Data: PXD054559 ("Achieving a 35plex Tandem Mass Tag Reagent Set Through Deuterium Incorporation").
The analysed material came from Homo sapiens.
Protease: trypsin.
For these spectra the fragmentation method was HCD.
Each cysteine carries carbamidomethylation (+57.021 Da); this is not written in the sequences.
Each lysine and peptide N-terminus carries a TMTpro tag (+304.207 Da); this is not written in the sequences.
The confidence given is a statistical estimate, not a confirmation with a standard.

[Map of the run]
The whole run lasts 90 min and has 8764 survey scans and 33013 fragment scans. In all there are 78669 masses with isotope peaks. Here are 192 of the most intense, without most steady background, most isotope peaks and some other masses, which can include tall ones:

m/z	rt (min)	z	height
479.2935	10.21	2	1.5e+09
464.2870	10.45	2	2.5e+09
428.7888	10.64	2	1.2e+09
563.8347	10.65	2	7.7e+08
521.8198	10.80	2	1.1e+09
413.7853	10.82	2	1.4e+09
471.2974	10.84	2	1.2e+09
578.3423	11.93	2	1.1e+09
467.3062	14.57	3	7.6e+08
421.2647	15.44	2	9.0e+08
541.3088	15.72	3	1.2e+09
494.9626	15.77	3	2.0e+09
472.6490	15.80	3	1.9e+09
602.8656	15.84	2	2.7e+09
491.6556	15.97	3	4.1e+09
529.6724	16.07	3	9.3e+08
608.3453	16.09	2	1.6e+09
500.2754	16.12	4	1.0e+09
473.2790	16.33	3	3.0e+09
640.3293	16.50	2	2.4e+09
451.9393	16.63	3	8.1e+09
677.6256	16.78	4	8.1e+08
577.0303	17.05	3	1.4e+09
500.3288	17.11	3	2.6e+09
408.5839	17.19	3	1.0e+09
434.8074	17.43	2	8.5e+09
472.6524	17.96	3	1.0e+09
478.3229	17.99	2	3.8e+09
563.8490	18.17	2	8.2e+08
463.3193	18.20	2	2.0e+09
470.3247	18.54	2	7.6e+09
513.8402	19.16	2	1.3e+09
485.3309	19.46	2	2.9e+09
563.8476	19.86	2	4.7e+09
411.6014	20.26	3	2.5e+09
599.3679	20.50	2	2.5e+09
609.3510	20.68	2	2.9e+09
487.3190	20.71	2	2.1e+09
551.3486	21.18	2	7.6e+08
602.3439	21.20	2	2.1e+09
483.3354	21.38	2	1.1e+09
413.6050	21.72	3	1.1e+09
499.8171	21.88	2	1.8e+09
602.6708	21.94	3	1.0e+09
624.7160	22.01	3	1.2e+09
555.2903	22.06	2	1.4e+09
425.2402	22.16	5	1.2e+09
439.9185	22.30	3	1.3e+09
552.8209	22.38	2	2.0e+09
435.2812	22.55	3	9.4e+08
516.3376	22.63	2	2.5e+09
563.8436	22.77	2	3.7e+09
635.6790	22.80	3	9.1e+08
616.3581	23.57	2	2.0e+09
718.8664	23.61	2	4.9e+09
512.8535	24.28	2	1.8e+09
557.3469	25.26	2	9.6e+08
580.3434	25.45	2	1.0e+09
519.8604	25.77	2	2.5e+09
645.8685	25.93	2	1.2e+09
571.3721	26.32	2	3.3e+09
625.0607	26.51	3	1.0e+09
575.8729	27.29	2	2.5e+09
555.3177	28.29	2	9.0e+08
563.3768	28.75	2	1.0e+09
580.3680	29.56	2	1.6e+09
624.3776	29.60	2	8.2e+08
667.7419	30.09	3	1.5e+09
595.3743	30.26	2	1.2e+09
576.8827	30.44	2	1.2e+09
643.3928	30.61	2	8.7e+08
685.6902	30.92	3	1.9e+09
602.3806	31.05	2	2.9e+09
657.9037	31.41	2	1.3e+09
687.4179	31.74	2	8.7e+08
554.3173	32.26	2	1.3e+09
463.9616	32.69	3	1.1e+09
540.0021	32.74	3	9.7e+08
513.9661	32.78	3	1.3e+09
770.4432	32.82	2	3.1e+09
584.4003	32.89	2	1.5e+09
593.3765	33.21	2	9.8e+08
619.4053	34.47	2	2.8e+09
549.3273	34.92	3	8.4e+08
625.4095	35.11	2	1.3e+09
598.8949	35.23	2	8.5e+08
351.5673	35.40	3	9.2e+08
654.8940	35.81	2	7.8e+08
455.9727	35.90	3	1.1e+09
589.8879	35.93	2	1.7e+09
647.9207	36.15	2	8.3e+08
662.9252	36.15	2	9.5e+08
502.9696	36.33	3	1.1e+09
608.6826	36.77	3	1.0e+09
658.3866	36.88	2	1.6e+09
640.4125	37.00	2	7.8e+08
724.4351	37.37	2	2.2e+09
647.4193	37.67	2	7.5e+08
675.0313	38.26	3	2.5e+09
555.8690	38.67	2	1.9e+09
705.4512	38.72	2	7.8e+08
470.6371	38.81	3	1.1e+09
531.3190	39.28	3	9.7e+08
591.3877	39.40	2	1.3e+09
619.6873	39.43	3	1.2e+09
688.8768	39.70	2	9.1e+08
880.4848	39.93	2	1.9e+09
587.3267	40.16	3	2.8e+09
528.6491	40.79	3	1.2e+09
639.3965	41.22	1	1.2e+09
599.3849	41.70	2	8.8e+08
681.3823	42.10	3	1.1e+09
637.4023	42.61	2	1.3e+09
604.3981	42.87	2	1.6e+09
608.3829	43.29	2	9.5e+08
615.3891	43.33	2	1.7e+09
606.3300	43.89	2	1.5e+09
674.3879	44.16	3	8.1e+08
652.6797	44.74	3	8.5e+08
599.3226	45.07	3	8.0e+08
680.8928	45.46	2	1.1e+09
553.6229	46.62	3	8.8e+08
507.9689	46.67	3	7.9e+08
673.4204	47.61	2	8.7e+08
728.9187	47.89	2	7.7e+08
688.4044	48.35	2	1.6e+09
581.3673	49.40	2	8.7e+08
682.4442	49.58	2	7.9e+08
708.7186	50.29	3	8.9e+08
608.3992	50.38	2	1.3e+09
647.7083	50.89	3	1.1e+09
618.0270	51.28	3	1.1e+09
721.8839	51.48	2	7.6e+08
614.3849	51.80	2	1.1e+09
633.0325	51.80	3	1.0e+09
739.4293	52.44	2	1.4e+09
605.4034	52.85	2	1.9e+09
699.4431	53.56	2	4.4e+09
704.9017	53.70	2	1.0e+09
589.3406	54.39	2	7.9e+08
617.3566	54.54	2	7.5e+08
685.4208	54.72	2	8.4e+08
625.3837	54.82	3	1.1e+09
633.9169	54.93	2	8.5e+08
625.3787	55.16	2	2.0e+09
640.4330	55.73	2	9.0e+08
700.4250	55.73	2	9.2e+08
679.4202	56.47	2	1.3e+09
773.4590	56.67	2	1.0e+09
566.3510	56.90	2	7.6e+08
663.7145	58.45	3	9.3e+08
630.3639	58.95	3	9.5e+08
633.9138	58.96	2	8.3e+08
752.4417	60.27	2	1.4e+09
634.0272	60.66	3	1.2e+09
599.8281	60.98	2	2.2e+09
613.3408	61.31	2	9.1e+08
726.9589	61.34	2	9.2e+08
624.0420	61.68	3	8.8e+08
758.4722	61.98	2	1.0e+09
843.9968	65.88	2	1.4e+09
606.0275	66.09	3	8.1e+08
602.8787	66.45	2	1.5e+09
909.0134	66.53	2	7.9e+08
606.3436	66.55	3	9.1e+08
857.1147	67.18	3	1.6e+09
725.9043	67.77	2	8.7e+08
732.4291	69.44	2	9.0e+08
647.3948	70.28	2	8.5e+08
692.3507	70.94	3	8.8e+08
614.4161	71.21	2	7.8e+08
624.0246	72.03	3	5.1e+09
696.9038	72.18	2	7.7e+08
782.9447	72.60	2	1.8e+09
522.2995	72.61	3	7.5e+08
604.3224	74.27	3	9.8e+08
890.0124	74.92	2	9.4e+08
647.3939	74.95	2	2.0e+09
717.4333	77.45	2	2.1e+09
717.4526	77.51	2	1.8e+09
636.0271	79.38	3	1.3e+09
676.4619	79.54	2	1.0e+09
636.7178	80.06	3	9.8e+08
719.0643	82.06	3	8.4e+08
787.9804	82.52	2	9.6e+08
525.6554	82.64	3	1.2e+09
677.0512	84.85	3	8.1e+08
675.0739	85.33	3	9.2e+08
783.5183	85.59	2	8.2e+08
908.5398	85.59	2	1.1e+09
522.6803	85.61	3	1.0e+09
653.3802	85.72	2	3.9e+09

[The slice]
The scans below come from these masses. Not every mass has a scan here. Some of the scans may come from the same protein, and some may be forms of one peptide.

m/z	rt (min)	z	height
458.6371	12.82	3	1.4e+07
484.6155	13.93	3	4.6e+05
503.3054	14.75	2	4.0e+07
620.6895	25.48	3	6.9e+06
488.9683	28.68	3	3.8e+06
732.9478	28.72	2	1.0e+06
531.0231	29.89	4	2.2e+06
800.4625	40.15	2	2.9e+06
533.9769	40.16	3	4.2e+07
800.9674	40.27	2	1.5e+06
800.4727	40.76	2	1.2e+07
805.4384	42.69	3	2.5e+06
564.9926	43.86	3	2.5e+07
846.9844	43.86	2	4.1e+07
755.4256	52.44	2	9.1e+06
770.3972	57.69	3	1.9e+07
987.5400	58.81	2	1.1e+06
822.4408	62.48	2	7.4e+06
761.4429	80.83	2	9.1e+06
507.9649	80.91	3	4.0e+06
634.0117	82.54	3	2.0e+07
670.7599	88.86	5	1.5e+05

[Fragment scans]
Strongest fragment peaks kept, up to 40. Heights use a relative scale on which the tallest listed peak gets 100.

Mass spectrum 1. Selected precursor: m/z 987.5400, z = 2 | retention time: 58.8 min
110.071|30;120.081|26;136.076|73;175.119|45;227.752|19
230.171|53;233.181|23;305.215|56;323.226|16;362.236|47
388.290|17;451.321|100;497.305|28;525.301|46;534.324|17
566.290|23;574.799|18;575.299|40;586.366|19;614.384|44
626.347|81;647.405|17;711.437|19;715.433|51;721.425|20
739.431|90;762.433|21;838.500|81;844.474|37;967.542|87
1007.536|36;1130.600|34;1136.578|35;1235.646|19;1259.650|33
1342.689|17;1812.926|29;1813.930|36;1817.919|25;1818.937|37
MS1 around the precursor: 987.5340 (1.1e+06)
Call: GYTLVEYETYK
Reliability: high, 99%
Fragment assignments: 451.321: y(1); 739.431: b(4); 967.542: b(6); 838.500: b(5); 626.347: b(3); 136.076: Y immonium; 305.215: whole tag; 715.433: y(3); 362.236: b(1); 525.301: b(2); 614.384: y(2); 844.474: y(4); 1007.536: y(5); 1136.578: y(6); 1130.600: b(7); 1259.650: b(8); 497.305: a(2); 721.425: b(4)-H2O; 1235.646: y(7); 711.437: a(4); 1342.689: b(9)-H2O

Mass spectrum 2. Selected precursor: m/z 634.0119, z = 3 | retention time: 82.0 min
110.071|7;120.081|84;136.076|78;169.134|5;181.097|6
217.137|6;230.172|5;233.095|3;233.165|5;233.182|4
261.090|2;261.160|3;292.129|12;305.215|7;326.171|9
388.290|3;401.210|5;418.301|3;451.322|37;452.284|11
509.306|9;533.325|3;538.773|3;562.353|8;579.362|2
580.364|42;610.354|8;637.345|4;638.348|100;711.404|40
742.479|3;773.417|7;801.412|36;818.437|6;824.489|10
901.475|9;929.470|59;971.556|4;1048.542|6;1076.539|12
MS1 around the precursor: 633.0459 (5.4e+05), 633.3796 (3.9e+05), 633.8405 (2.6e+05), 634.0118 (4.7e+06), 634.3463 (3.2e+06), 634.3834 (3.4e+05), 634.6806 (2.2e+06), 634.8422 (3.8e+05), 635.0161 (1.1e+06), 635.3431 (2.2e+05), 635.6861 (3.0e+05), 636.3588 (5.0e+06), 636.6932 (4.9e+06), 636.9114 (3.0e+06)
Call: FGEYQFLMEK
Reliability: high, 99%
Fragment assignments: 638.348: b(3); 120.081: F immonium; 136.076: Y immonium; 929.470: b(5); 580.364: y(2); 711.404: y(3); 451.322: y(1); 801.412: b(4); 292.129: int(YQ); 1076.539: b(6); 452.284: b(1); 824.489: y(4); 509.306: b(2); 901.475: a(5); 562.353: y(2)-H2O; 610.354: a(3); 773.417: a(4); 305.215: whole tag; 1048.542: a(6); 233.165: int(FL-CO); 971.556: y(5); 261.160: int(FL); 233.095: int(ME-CO); 261.090: int(ME)

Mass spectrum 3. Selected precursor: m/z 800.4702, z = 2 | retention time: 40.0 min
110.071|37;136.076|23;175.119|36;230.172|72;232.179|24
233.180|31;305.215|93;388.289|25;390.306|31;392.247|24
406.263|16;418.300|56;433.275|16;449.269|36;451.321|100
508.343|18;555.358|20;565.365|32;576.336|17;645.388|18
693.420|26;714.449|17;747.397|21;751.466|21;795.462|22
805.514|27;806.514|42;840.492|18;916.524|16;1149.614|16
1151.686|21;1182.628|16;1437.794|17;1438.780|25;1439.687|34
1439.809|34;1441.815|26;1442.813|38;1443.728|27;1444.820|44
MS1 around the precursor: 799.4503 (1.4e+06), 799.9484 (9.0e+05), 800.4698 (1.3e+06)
Call: IHENGFFK
Reliability: fairly high, 90%
Fragment assignments: 451.321: y(1); 305.215: whole tag; 418.300: b(1); 110.071: H immonium; 390.306: a(1); 555.358: b(2); 1182.628: y(7); 916.524: y(5); 1149.614: b(7)

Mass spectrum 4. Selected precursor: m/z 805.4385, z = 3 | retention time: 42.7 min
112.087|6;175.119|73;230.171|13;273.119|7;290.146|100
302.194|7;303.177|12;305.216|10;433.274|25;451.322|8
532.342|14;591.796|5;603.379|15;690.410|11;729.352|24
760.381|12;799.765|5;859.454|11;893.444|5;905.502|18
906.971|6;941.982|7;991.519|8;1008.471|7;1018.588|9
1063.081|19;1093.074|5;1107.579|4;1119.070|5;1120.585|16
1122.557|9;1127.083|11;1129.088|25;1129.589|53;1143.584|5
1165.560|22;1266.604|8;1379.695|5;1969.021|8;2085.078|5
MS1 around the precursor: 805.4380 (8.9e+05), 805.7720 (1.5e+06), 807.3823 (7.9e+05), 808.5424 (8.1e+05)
Call: QVASSQLLTPAERPGGLDDR
Reliability: high, 99%
Fragment assignments: 290.146: y(2); 175.119: y(1); 433.274: b(1); 729.352: y(7); 1165.560: y(11)-NH3; 1063.081: b(18)^2; 905.502: b(6); 603.379: b(3); 532.342: b(2); 690.410: b(4); 305.216: whole tag; 1018.588: b(7); 1266.604: y(12)-NH3; 991.519: y(19)^2; 273.119: y(2)-NH3; 941.982: y(18)^2; 112.087: R-NH3 immonium; 591.796: y(11)^2; 1379.695: y(13)-NH3; 799.765: p-NH3^3

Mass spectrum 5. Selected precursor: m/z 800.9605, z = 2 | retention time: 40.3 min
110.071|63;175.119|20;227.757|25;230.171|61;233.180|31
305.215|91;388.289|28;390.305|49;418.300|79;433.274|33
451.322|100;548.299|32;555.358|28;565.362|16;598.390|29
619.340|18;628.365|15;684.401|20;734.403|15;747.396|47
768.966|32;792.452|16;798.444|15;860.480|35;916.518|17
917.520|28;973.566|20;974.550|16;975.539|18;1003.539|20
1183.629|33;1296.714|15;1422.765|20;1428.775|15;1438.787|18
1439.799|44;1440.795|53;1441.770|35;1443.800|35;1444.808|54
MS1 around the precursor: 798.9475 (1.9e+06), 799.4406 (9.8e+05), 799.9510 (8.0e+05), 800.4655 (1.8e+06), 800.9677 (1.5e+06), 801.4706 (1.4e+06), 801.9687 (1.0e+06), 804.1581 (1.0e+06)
Call: IHENGFFK via the M+1 peak
Reliability: high, 99%
Fragment assignments: 451.322: y(1); 305.215: whole tag; 418.300: b(1); 110.071: H immonium; 390.305: a(1); 598.390: y(2); 917.520: y(5) 13C; 555.358: b(2); 684.401: b(3); 916.518: y(5); 798.444: b(4)

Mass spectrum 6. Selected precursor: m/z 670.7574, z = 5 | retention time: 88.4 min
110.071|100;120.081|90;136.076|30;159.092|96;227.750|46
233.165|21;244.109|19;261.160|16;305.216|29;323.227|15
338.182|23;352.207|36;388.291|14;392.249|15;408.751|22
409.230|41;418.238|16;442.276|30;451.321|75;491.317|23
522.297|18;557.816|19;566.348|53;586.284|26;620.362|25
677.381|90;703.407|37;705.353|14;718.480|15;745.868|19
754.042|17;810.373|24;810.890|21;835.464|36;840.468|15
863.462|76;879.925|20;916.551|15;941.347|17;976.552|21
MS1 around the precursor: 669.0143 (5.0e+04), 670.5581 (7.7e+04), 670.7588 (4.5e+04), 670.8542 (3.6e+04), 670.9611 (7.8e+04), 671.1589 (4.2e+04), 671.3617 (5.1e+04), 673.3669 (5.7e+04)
Call: SVEGWILFVTGVHEEATEEDIHDK via the M+1 peak
Reliability: fairly high, 90%
Fragment assignments: 110.071: H immonium; 159.092: W immonium; 120.081: F immonium; 677.381: b(4); 863.462: b(5); 451.321: y(1); 566.348: y(2); 703.407: y(3); 835.464: a(5); 352.207: y(3)^2; 305.216: whole tag; 586.284: y(12)^3; 620.362: b(3); 491.317: b(2); 408.751: y(4)^2; 976.552: b(6); 233.165: int(LF-CO); 745.868: y(10)^2; 244.109: int(GW); 754.042: y(17)^3; 261.160: int(LF); 392.249: b(1)

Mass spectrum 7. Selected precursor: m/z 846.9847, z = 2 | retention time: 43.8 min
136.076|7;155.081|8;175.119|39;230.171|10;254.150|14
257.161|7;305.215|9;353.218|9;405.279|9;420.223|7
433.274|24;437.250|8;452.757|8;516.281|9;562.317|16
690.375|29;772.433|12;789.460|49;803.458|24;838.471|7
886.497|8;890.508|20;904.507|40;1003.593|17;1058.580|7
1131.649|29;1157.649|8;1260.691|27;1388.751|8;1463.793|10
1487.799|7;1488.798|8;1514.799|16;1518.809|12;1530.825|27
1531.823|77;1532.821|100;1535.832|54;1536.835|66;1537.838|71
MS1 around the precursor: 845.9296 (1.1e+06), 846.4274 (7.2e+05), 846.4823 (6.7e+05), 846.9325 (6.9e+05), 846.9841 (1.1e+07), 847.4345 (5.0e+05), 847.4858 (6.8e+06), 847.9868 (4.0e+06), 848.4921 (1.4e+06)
Call: QEQLTPGVVYVR
Reliability: high, 99%
Fragment assignments: 789.460: y(7); 904.507: b(5); 175.119: y(1); 1131.649: y(10); 690.375: b(3); 1260.691: y(11); 803.458: b(4); 433.274: b(1); 890.508: y(8); 1003.593: y(9); 562.317: b(2); 254.150: int(PGV); 772.433: y(7)-NH3; 353.218: int(PGVV); 516.281: int(PGVVY); 405.279: a(1); 305.215: whole tag; 437.250: y(3); 155.081: int(PG); 1157.649: b(8); 886.497: b(5)-H2O; 1058.580: b(7); 136.076: Y immonium; 420.223: y(3)-NH3; 257.161: y(2)-NH3; 838.471: p-NH3^2

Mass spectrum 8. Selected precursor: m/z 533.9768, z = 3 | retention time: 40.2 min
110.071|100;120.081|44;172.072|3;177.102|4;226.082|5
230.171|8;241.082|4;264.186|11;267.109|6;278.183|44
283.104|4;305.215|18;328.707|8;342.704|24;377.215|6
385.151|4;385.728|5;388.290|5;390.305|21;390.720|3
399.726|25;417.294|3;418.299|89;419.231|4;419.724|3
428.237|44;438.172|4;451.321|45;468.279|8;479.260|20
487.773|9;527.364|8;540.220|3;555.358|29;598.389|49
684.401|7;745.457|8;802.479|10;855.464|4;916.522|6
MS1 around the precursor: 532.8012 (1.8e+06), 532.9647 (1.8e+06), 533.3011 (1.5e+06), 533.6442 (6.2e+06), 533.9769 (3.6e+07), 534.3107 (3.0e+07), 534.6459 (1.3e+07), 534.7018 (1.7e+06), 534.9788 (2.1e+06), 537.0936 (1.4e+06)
The same neutral mass as scan 3, at another charge and at about the same time. Shared peaks include scan 3's b(1), b(2), y(1) and y(5).
Call: IHENGFFK
Reliability: high, 99%
Fragment assignments: 110.071: H immonium; 418.299: b(1); 598.389: y(2); 451.321: y(1); 428.237: b(5)^2; 278.183: b(2)^2; 120.081: F immonium; 555.358: b(2); 399.726: b(4)^2; 342.704: b(3)^2; 390.305: a(1); 305.215: whole tag; 802.479: y(4); 527.364: a(2); 745.457: y(3); 684.401: b(3); 916.522: y(5); 267.109: int(HE); 855.464: b(5); 419.231: b(5)-H2O^2; 438.172: int(HENG); 172.072: int(NG); 419.724: b(5)-NH3^2; 390.720: b(4)-H2O^2

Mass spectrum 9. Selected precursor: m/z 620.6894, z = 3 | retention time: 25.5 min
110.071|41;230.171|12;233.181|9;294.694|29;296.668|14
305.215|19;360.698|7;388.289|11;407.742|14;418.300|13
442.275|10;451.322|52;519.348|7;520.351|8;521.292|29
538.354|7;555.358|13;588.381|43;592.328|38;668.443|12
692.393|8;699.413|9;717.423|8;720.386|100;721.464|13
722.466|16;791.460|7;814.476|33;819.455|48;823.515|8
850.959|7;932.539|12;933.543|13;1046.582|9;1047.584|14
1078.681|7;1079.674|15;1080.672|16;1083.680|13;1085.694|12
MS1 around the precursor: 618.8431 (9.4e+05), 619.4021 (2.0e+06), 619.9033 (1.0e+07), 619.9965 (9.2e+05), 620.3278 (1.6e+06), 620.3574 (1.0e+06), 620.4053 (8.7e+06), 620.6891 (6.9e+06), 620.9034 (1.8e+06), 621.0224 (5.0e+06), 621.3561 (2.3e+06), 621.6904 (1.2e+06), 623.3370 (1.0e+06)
Call: SEAQVLNPEHK
Reliability: high, 99%
Fragment assignments: 720.386: b(4); 451.322: y(1); 819.455: b(5); 588.381: y(2); 110.071: H immonium; 592.328: b(3); 814.476: y(4); 294.694: y(2)^2; 521.292: b(2); 305.215: whole tag; 407.742: y(4)^2; 933.543: b(6) 13C; 932.539: b(6); 1046.582: b(7); 699.413: y(3)-H2O; 692.393: a(4); 717.423: y(3); 791.460: a(5)

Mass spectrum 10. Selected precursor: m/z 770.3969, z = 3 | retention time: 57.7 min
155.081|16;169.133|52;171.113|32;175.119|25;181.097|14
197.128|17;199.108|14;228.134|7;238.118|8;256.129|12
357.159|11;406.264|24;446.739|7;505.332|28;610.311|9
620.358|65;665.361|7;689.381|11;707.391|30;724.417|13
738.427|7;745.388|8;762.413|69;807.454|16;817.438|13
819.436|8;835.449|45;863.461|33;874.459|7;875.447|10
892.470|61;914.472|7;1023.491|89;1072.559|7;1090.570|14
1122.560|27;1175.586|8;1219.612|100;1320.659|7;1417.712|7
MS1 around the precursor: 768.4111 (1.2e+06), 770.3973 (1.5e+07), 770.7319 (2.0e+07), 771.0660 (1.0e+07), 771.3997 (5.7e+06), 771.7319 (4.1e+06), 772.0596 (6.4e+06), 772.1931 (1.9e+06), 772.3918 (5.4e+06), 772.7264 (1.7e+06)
Call: TVDSQGPTPVCTPTFLER
Reliability: high, 99%
Fragment assignments: 1219.612: y(10); 1023.491: y(8); 762.413: y(6); 620.358: b(3); 892.470: b(6); 169.133: int(PV-CO); 835.449: b(5); 863.461: y(7); 171.113: int(PT-CO); 707.391: b(4); 505.332: b(2); 1122.560: y(9); 175.119: y(1); 406.264: b(1); 197.128: int(PV); 155.081: int(GP); 807.454: a(5); 1090.570: b(8); 199.108: int(PT); 181.097: int(PT-H2O); 817.438: b(5)-H2O; 256.129: int(GPT); 357.159: int(PVC); 689.381: b(4)-H2O; 875.447: b(6)-NH3; 610.311: y(10)^2; 745.388: y(6)-NH3; 238.118: int(GPT-H2O); 874.459: b(6)-H2O; 1072.559: b(8)-H2O; 665.361: y(5); 1320.659: y(11); 1417.712: y(12)

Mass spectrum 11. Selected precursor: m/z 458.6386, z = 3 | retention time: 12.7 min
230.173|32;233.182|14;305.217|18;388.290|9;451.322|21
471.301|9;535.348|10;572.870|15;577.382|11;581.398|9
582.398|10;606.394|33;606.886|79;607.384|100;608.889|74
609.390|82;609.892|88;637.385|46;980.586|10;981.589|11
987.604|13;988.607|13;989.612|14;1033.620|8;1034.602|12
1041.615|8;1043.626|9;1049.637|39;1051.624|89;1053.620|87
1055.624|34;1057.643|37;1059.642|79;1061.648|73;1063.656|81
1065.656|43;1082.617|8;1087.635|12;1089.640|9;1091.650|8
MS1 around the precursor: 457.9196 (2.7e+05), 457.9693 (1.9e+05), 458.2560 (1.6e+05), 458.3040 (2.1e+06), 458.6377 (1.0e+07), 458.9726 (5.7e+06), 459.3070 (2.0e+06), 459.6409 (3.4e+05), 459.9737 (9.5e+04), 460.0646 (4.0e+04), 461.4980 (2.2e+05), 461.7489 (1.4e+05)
Call: no peptide assigned

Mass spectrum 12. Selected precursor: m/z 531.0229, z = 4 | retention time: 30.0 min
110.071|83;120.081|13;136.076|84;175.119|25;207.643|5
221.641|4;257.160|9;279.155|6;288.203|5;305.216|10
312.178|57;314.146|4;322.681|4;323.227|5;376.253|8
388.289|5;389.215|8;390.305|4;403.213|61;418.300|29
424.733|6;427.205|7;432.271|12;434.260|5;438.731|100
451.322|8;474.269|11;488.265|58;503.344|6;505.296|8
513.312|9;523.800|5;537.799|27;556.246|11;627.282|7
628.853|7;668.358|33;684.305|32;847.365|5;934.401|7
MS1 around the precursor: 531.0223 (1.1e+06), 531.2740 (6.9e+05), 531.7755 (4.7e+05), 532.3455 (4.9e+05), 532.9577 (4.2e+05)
Call: EAYHAVVLSYGAEDHR
Reliability: high, 99%
Fragment assignments: 438.731: b(5)^2; 136.076: Y immonium; 110.071: H immonium; 403.213: b(4)^2; 488.265: b(6)^2; 312.178: y(2); 668.358: b(3); 684.305: y(6); 537.799: b(7)^2; 175.119: y(1); 556.246: y(4); 305.216: whole tag; 505.296: b(2); 627.282: y(5); 427.205: y(3); 628.853: b(9)-H2O^2; 934.401: y(8); 847.365: y(7); 434.260: b(1); 314.146: y(5)^2

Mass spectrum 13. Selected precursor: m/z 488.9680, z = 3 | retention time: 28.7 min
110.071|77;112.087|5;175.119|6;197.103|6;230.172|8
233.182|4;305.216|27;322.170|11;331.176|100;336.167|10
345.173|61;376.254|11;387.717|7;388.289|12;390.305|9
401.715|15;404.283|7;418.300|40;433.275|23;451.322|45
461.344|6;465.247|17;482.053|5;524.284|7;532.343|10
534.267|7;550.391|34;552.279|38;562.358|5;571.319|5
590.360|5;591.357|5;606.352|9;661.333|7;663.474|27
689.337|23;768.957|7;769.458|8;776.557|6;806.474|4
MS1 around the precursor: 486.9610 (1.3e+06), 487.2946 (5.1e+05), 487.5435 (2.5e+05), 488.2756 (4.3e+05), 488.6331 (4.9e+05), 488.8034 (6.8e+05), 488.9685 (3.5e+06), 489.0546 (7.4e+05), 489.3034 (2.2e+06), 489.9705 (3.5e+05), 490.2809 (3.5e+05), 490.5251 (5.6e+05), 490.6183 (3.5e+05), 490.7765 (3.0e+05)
Call: CSHLLVK
Reliability: high, 99%
Fragment assignments: 110.071: H immonium; 345.173: b(3)^2; 451.322: y(1); 552.279: b(2); 550.391: y(2); 305.216: whole tag; 663.474: y(3); 689.337: b(3); 465.247: b(1); 401.715: b(4)^2; 336.167: b(3)-H2O^2; 534.267: b(2)-H2O; 524.284: a(2); 776.557: y(4)

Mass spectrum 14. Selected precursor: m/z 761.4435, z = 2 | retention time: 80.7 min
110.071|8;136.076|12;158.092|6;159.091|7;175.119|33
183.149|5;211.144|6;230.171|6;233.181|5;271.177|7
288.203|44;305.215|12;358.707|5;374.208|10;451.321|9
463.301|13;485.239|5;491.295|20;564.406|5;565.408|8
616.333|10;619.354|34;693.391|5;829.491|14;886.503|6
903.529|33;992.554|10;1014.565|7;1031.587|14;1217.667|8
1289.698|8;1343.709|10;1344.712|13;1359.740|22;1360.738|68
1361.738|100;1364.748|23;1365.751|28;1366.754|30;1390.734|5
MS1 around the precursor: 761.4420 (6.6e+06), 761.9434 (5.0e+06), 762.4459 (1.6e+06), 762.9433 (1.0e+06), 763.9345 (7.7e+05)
Call: WQPLYLEIR
Reliability: high, 99%
Fragment assignments: 288.203: y(2); 619.354: b(2); 903.529: y(7); 175.119: y(1); 491.295: b(1); 829.491: b(4); 1031.587: y(8); 463.301: a(1); 136.076: Y immonium; 305.215: whole tag; 374.208: int(PLY); 616.333: int(PLYLE); 992.554: b(5); 1014.565: y(8)-NH3; 271.177: y(2)-NH3; 159.091: W immonium; 886.503: y(7)-NH3; 211.144: int(PL); 158.092: y(1)-NH3; 693.391: y(5); 183.149: int(PL-CO)

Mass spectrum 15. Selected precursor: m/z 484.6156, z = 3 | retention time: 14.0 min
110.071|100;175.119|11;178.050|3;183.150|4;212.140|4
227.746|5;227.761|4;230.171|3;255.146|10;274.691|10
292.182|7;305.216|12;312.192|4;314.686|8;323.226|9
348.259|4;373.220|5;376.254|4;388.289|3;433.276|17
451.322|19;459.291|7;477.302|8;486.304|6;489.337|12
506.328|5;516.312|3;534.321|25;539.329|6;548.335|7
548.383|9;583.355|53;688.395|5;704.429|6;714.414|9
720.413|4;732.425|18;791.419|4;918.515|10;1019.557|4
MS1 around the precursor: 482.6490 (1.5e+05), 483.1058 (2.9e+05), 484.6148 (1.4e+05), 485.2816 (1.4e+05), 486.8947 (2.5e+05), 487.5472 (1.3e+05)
Call: QTPTHPLTPR
Reliability: high, 99%
Fragment assignments: 110.071: H immonium; 583.355: y(5); 534.321: b(2); 732.425: b(4); 433.276: b(1); 305.216: whole tag; 175.119: y(1); 918.515: y(8); 255.146: y(2)-NH3; 714.414: b(4)-H2O; 292.182: y(5)^2; 704.429: a(4); 486.304: y(4); 373.220: y(3); 506.328: a(2); 720.413: y(6); 312.192: int(PLT); 1019.557: y(9); 516.312: b(2)-H2O

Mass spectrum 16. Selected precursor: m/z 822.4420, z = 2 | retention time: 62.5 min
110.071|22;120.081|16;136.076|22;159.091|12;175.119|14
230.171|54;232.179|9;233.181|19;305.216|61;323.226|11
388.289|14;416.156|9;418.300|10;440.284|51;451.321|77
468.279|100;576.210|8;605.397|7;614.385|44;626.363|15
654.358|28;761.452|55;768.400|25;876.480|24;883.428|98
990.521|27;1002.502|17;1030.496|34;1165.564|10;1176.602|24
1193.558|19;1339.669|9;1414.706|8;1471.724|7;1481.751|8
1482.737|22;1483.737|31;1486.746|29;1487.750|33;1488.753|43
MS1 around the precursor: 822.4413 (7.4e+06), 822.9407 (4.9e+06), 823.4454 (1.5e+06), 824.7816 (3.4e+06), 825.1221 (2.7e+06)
Call: YWNDFYK
Reliability: high, 99%
Fragment assignments: 468.279: b(1); 883.428: b(4); 451.321: y(1); 305.216: whole tag; 761.452: y(3); 440.284: a(1); 614.385: y(2); 1030.496: b(5); 654.358: b(2); 990.521: y(5); 768.400: b(3); 1176.602: y(6); 876.480: y(4); 136.076: Y immonium; 1193.558: b(6); 1002.502: a(5); 120.081: F immonium; 626.363: a(2); 159.091: W immonium; 1165.564: a(6); 416.156: int(WND)

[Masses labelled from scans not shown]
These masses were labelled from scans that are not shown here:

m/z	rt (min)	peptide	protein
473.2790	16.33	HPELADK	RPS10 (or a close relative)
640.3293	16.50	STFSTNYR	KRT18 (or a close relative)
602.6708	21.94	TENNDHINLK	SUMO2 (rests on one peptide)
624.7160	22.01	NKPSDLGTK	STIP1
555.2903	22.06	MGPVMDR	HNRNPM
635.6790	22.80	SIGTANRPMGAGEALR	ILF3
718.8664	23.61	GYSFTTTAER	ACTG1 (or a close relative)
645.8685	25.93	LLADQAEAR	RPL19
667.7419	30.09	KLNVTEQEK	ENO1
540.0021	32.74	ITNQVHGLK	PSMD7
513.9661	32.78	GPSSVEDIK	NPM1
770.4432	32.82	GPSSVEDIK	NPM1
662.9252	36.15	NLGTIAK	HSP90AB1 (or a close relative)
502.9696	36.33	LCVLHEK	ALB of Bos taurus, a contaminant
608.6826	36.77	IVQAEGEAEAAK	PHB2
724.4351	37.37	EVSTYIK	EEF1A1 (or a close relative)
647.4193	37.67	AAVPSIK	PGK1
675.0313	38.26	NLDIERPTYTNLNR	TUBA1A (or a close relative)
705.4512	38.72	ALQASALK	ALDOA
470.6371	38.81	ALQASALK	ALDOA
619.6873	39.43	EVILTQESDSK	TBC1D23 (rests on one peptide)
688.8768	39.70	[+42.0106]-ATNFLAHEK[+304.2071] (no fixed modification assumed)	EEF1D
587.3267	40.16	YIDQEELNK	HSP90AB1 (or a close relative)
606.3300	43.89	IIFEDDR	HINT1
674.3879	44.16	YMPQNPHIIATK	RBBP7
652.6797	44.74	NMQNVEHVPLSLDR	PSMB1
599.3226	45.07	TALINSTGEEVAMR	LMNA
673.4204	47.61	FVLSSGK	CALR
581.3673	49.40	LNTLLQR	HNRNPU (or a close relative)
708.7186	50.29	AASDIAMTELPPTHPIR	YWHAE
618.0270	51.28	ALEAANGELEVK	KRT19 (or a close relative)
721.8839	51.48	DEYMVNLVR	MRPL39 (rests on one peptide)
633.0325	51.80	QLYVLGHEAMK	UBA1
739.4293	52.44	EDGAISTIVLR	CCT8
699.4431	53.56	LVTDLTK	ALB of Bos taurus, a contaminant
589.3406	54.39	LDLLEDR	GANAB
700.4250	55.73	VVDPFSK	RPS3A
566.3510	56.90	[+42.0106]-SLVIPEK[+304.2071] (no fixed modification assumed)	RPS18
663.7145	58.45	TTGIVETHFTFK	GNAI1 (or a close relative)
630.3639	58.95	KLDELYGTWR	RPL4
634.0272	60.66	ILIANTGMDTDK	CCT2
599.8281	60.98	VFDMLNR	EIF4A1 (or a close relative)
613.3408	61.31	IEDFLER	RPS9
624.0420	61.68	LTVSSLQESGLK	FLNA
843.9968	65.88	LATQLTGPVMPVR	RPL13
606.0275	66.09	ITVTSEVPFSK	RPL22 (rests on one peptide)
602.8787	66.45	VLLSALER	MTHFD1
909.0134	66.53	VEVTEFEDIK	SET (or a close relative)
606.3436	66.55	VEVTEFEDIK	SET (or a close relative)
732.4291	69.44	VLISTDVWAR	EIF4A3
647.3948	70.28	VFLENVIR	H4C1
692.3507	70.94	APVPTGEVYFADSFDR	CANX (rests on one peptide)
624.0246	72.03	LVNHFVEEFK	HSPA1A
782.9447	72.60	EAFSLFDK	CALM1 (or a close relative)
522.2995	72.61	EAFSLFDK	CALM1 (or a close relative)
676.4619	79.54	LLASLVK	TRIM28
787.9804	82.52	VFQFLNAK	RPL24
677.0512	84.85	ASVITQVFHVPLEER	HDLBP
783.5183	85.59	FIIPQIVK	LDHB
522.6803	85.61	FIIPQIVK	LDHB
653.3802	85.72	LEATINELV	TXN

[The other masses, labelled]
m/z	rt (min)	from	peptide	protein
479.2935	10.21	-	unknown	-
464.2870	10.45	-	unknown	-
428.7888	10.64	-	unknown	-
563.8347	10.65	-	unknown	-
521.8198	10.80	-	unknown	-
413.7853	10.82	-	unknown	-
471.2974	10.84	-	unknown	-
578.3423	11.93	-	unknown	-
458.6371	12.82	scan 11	unknown	-
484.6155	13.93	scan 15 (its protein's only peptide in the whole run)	QTPTHPLTPR	ORC1 (rests on one peptide)
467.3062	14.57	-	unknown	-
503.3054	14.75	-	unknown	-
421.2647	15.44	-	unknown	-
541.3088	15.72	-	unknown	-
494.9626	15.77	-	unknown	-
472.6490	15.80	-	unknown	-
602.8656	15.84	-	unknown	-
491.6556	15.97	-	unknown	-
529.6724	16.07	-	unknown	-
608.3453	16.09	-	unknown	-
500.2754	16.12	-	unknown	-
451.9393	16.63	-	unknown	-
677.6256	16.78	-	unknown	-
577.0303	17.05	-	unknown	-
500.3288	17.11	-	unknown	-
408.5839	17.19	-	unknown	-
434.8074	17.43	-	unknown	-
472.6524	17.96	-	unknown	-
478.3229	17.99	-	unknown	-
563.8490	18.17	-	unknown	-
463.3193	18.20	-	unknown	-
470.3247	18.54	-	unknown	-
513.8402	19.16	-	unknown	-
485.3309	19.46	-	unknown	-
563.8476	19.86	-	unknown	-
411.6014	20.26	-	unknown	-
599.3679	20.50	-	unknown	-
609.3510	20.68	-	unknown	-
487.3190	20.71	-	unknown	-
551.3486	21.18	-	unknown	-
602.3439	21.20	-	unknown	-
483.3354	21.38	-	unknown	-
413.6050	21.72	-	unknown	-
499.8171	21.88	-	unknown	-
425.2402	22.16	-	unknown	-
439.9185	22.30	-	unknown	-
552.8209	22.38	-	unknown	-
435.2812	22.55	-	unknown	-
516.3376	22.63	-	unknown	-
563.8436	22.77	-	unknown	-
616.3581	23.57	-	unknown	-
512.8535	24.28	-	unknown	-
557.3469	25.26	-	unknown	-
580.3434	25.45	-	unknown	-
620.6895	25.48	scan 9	SEAQVLNPEHK	MTUS1
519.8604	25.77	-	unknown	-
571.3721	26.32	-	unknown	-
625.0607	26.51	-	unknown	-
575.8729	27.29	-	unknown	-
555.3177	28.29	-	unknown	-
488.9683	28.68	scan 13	CSHLLVK	PIN1
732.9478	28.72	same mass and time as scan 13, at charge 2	CSHLLVK	PIN1
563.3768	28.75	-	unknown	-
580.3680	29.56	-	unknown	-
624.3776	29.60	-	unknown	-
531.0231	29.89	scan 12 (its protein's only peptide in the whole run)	EAYHAVVLSYGAEDHR	FDXR (rests on one peptide)
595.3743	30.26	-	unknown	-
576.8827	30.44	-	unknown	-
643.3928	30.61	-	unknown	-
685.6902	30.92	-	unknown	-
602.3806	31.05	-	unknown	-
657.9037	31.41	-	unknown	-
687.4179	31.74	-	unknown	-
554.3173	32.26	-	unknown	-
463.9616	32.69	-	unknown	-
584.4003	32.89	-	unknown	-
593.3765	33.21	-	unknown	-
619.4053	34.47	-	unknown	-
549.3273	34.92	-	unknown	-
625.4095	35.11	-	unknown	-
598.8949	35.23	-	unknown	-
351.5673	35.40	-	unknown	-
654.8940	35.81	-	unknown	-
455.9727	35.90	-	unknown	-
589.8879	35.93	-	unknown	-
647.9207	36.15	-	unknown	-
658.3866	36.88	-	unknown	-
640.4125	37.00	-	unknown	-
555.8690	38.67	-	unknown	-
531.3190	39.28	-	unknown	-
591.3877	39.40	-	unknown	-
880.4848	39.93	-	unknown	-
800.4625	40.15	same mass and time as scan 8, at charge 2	IHENGFFK	METTL2A (or a close relative)
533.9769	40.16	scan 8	IHENGFFK	METTL2A (or a close relative)
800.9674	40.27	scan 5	IHENGFFK via the M+1 peak	METTL2A (or a close relative)
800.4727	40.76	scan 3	IHENGFFK	METTL2A (or a close relative)
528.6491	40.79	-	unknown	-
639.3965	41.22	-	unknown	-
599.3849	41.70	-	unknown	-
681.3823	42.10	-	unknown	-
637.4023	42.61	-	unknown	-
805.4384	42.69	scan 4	QVASSQLLTPAERPGGLDDR	BCORL1
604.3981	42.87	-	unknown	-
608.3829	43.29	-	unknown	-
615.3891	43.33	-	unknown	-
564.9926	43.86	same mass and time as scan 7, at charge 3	QEQLTPGVVYVR	NIFK
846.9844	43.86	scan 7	QEQLTPGVVYVR	NIFK
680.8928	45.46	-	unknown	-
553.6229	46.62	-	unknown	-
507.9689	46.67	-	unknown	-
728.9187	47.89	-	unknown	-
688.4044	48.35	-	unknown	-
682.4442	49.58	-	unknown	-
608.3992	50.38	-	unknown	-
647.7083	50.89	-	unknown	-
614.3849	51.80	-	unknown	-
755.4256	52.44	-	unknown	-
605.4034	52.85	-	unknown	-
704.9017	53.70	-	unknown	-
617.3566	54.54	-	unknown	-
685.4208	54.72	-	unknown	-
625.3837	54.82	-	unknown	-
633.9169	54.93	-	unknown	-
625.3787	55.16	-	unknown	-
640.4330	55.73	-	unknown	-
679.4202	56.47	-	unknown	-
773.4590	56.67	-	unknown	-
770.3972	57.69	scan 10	TVDSQGPTPVCTPTFLER	NIFK
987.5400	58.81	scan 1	GYTLVEYETYK	RBM8A
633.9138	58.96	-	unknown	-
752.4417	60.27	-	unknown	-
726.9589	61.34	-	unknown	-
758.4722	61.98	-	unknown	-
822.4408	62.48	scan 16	YWNDFYK	METTL2A (or a close relative)
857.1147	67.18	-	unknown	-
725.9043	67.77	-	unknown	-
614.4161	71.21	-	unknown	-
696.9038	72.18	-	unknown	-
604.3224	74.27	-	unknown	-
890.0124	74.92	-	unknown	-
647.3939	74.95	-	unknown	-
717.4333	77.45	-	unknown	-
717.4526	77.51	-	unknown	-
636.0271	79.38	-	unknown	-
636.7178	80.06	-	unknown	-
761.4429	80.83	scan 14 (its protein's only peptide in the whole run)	WQPLYLEIR	PTPN2 (rests on one peptide)
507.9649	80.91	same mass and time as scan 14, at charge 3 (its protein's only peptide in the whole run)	WQPLYLEIR	PTPN2 (rests on one peptide)
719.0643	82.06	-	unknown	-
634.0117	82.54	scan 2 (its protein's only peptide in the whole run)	FGEYQFLMEK	TIFA (rests on one peptide)
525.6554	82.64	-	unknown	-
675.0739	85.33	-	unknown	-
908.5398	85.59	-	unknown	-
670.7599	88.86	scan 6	SVEGWILFVTGVHEEATEEDIHDK via the M+1 peak	RBM8A

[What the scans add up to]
- Scans 1 and 6: 2 peptides of RNA-binding protein 8A (RBM8A, Q9Y5S9). These scans cover residues 69-92 and 115-125 of its 174 residues.
- Scans 3, 5, 8 and 16: 2 peptides of tRNA N(3)-cytidine methyltransferase METTL2A (METTL2A, Q96IZ6). These scans cover residues 77-91 of its 378 residues. Each could also come from a close relative.
- Scans 7 and 10: 2 peptides of MKI67 FHA domain-interacting nucleolar phosphoprotein (NIFK, Q9BYG3). These scans cover residues 39-50 and 227-244 of its 293 residues.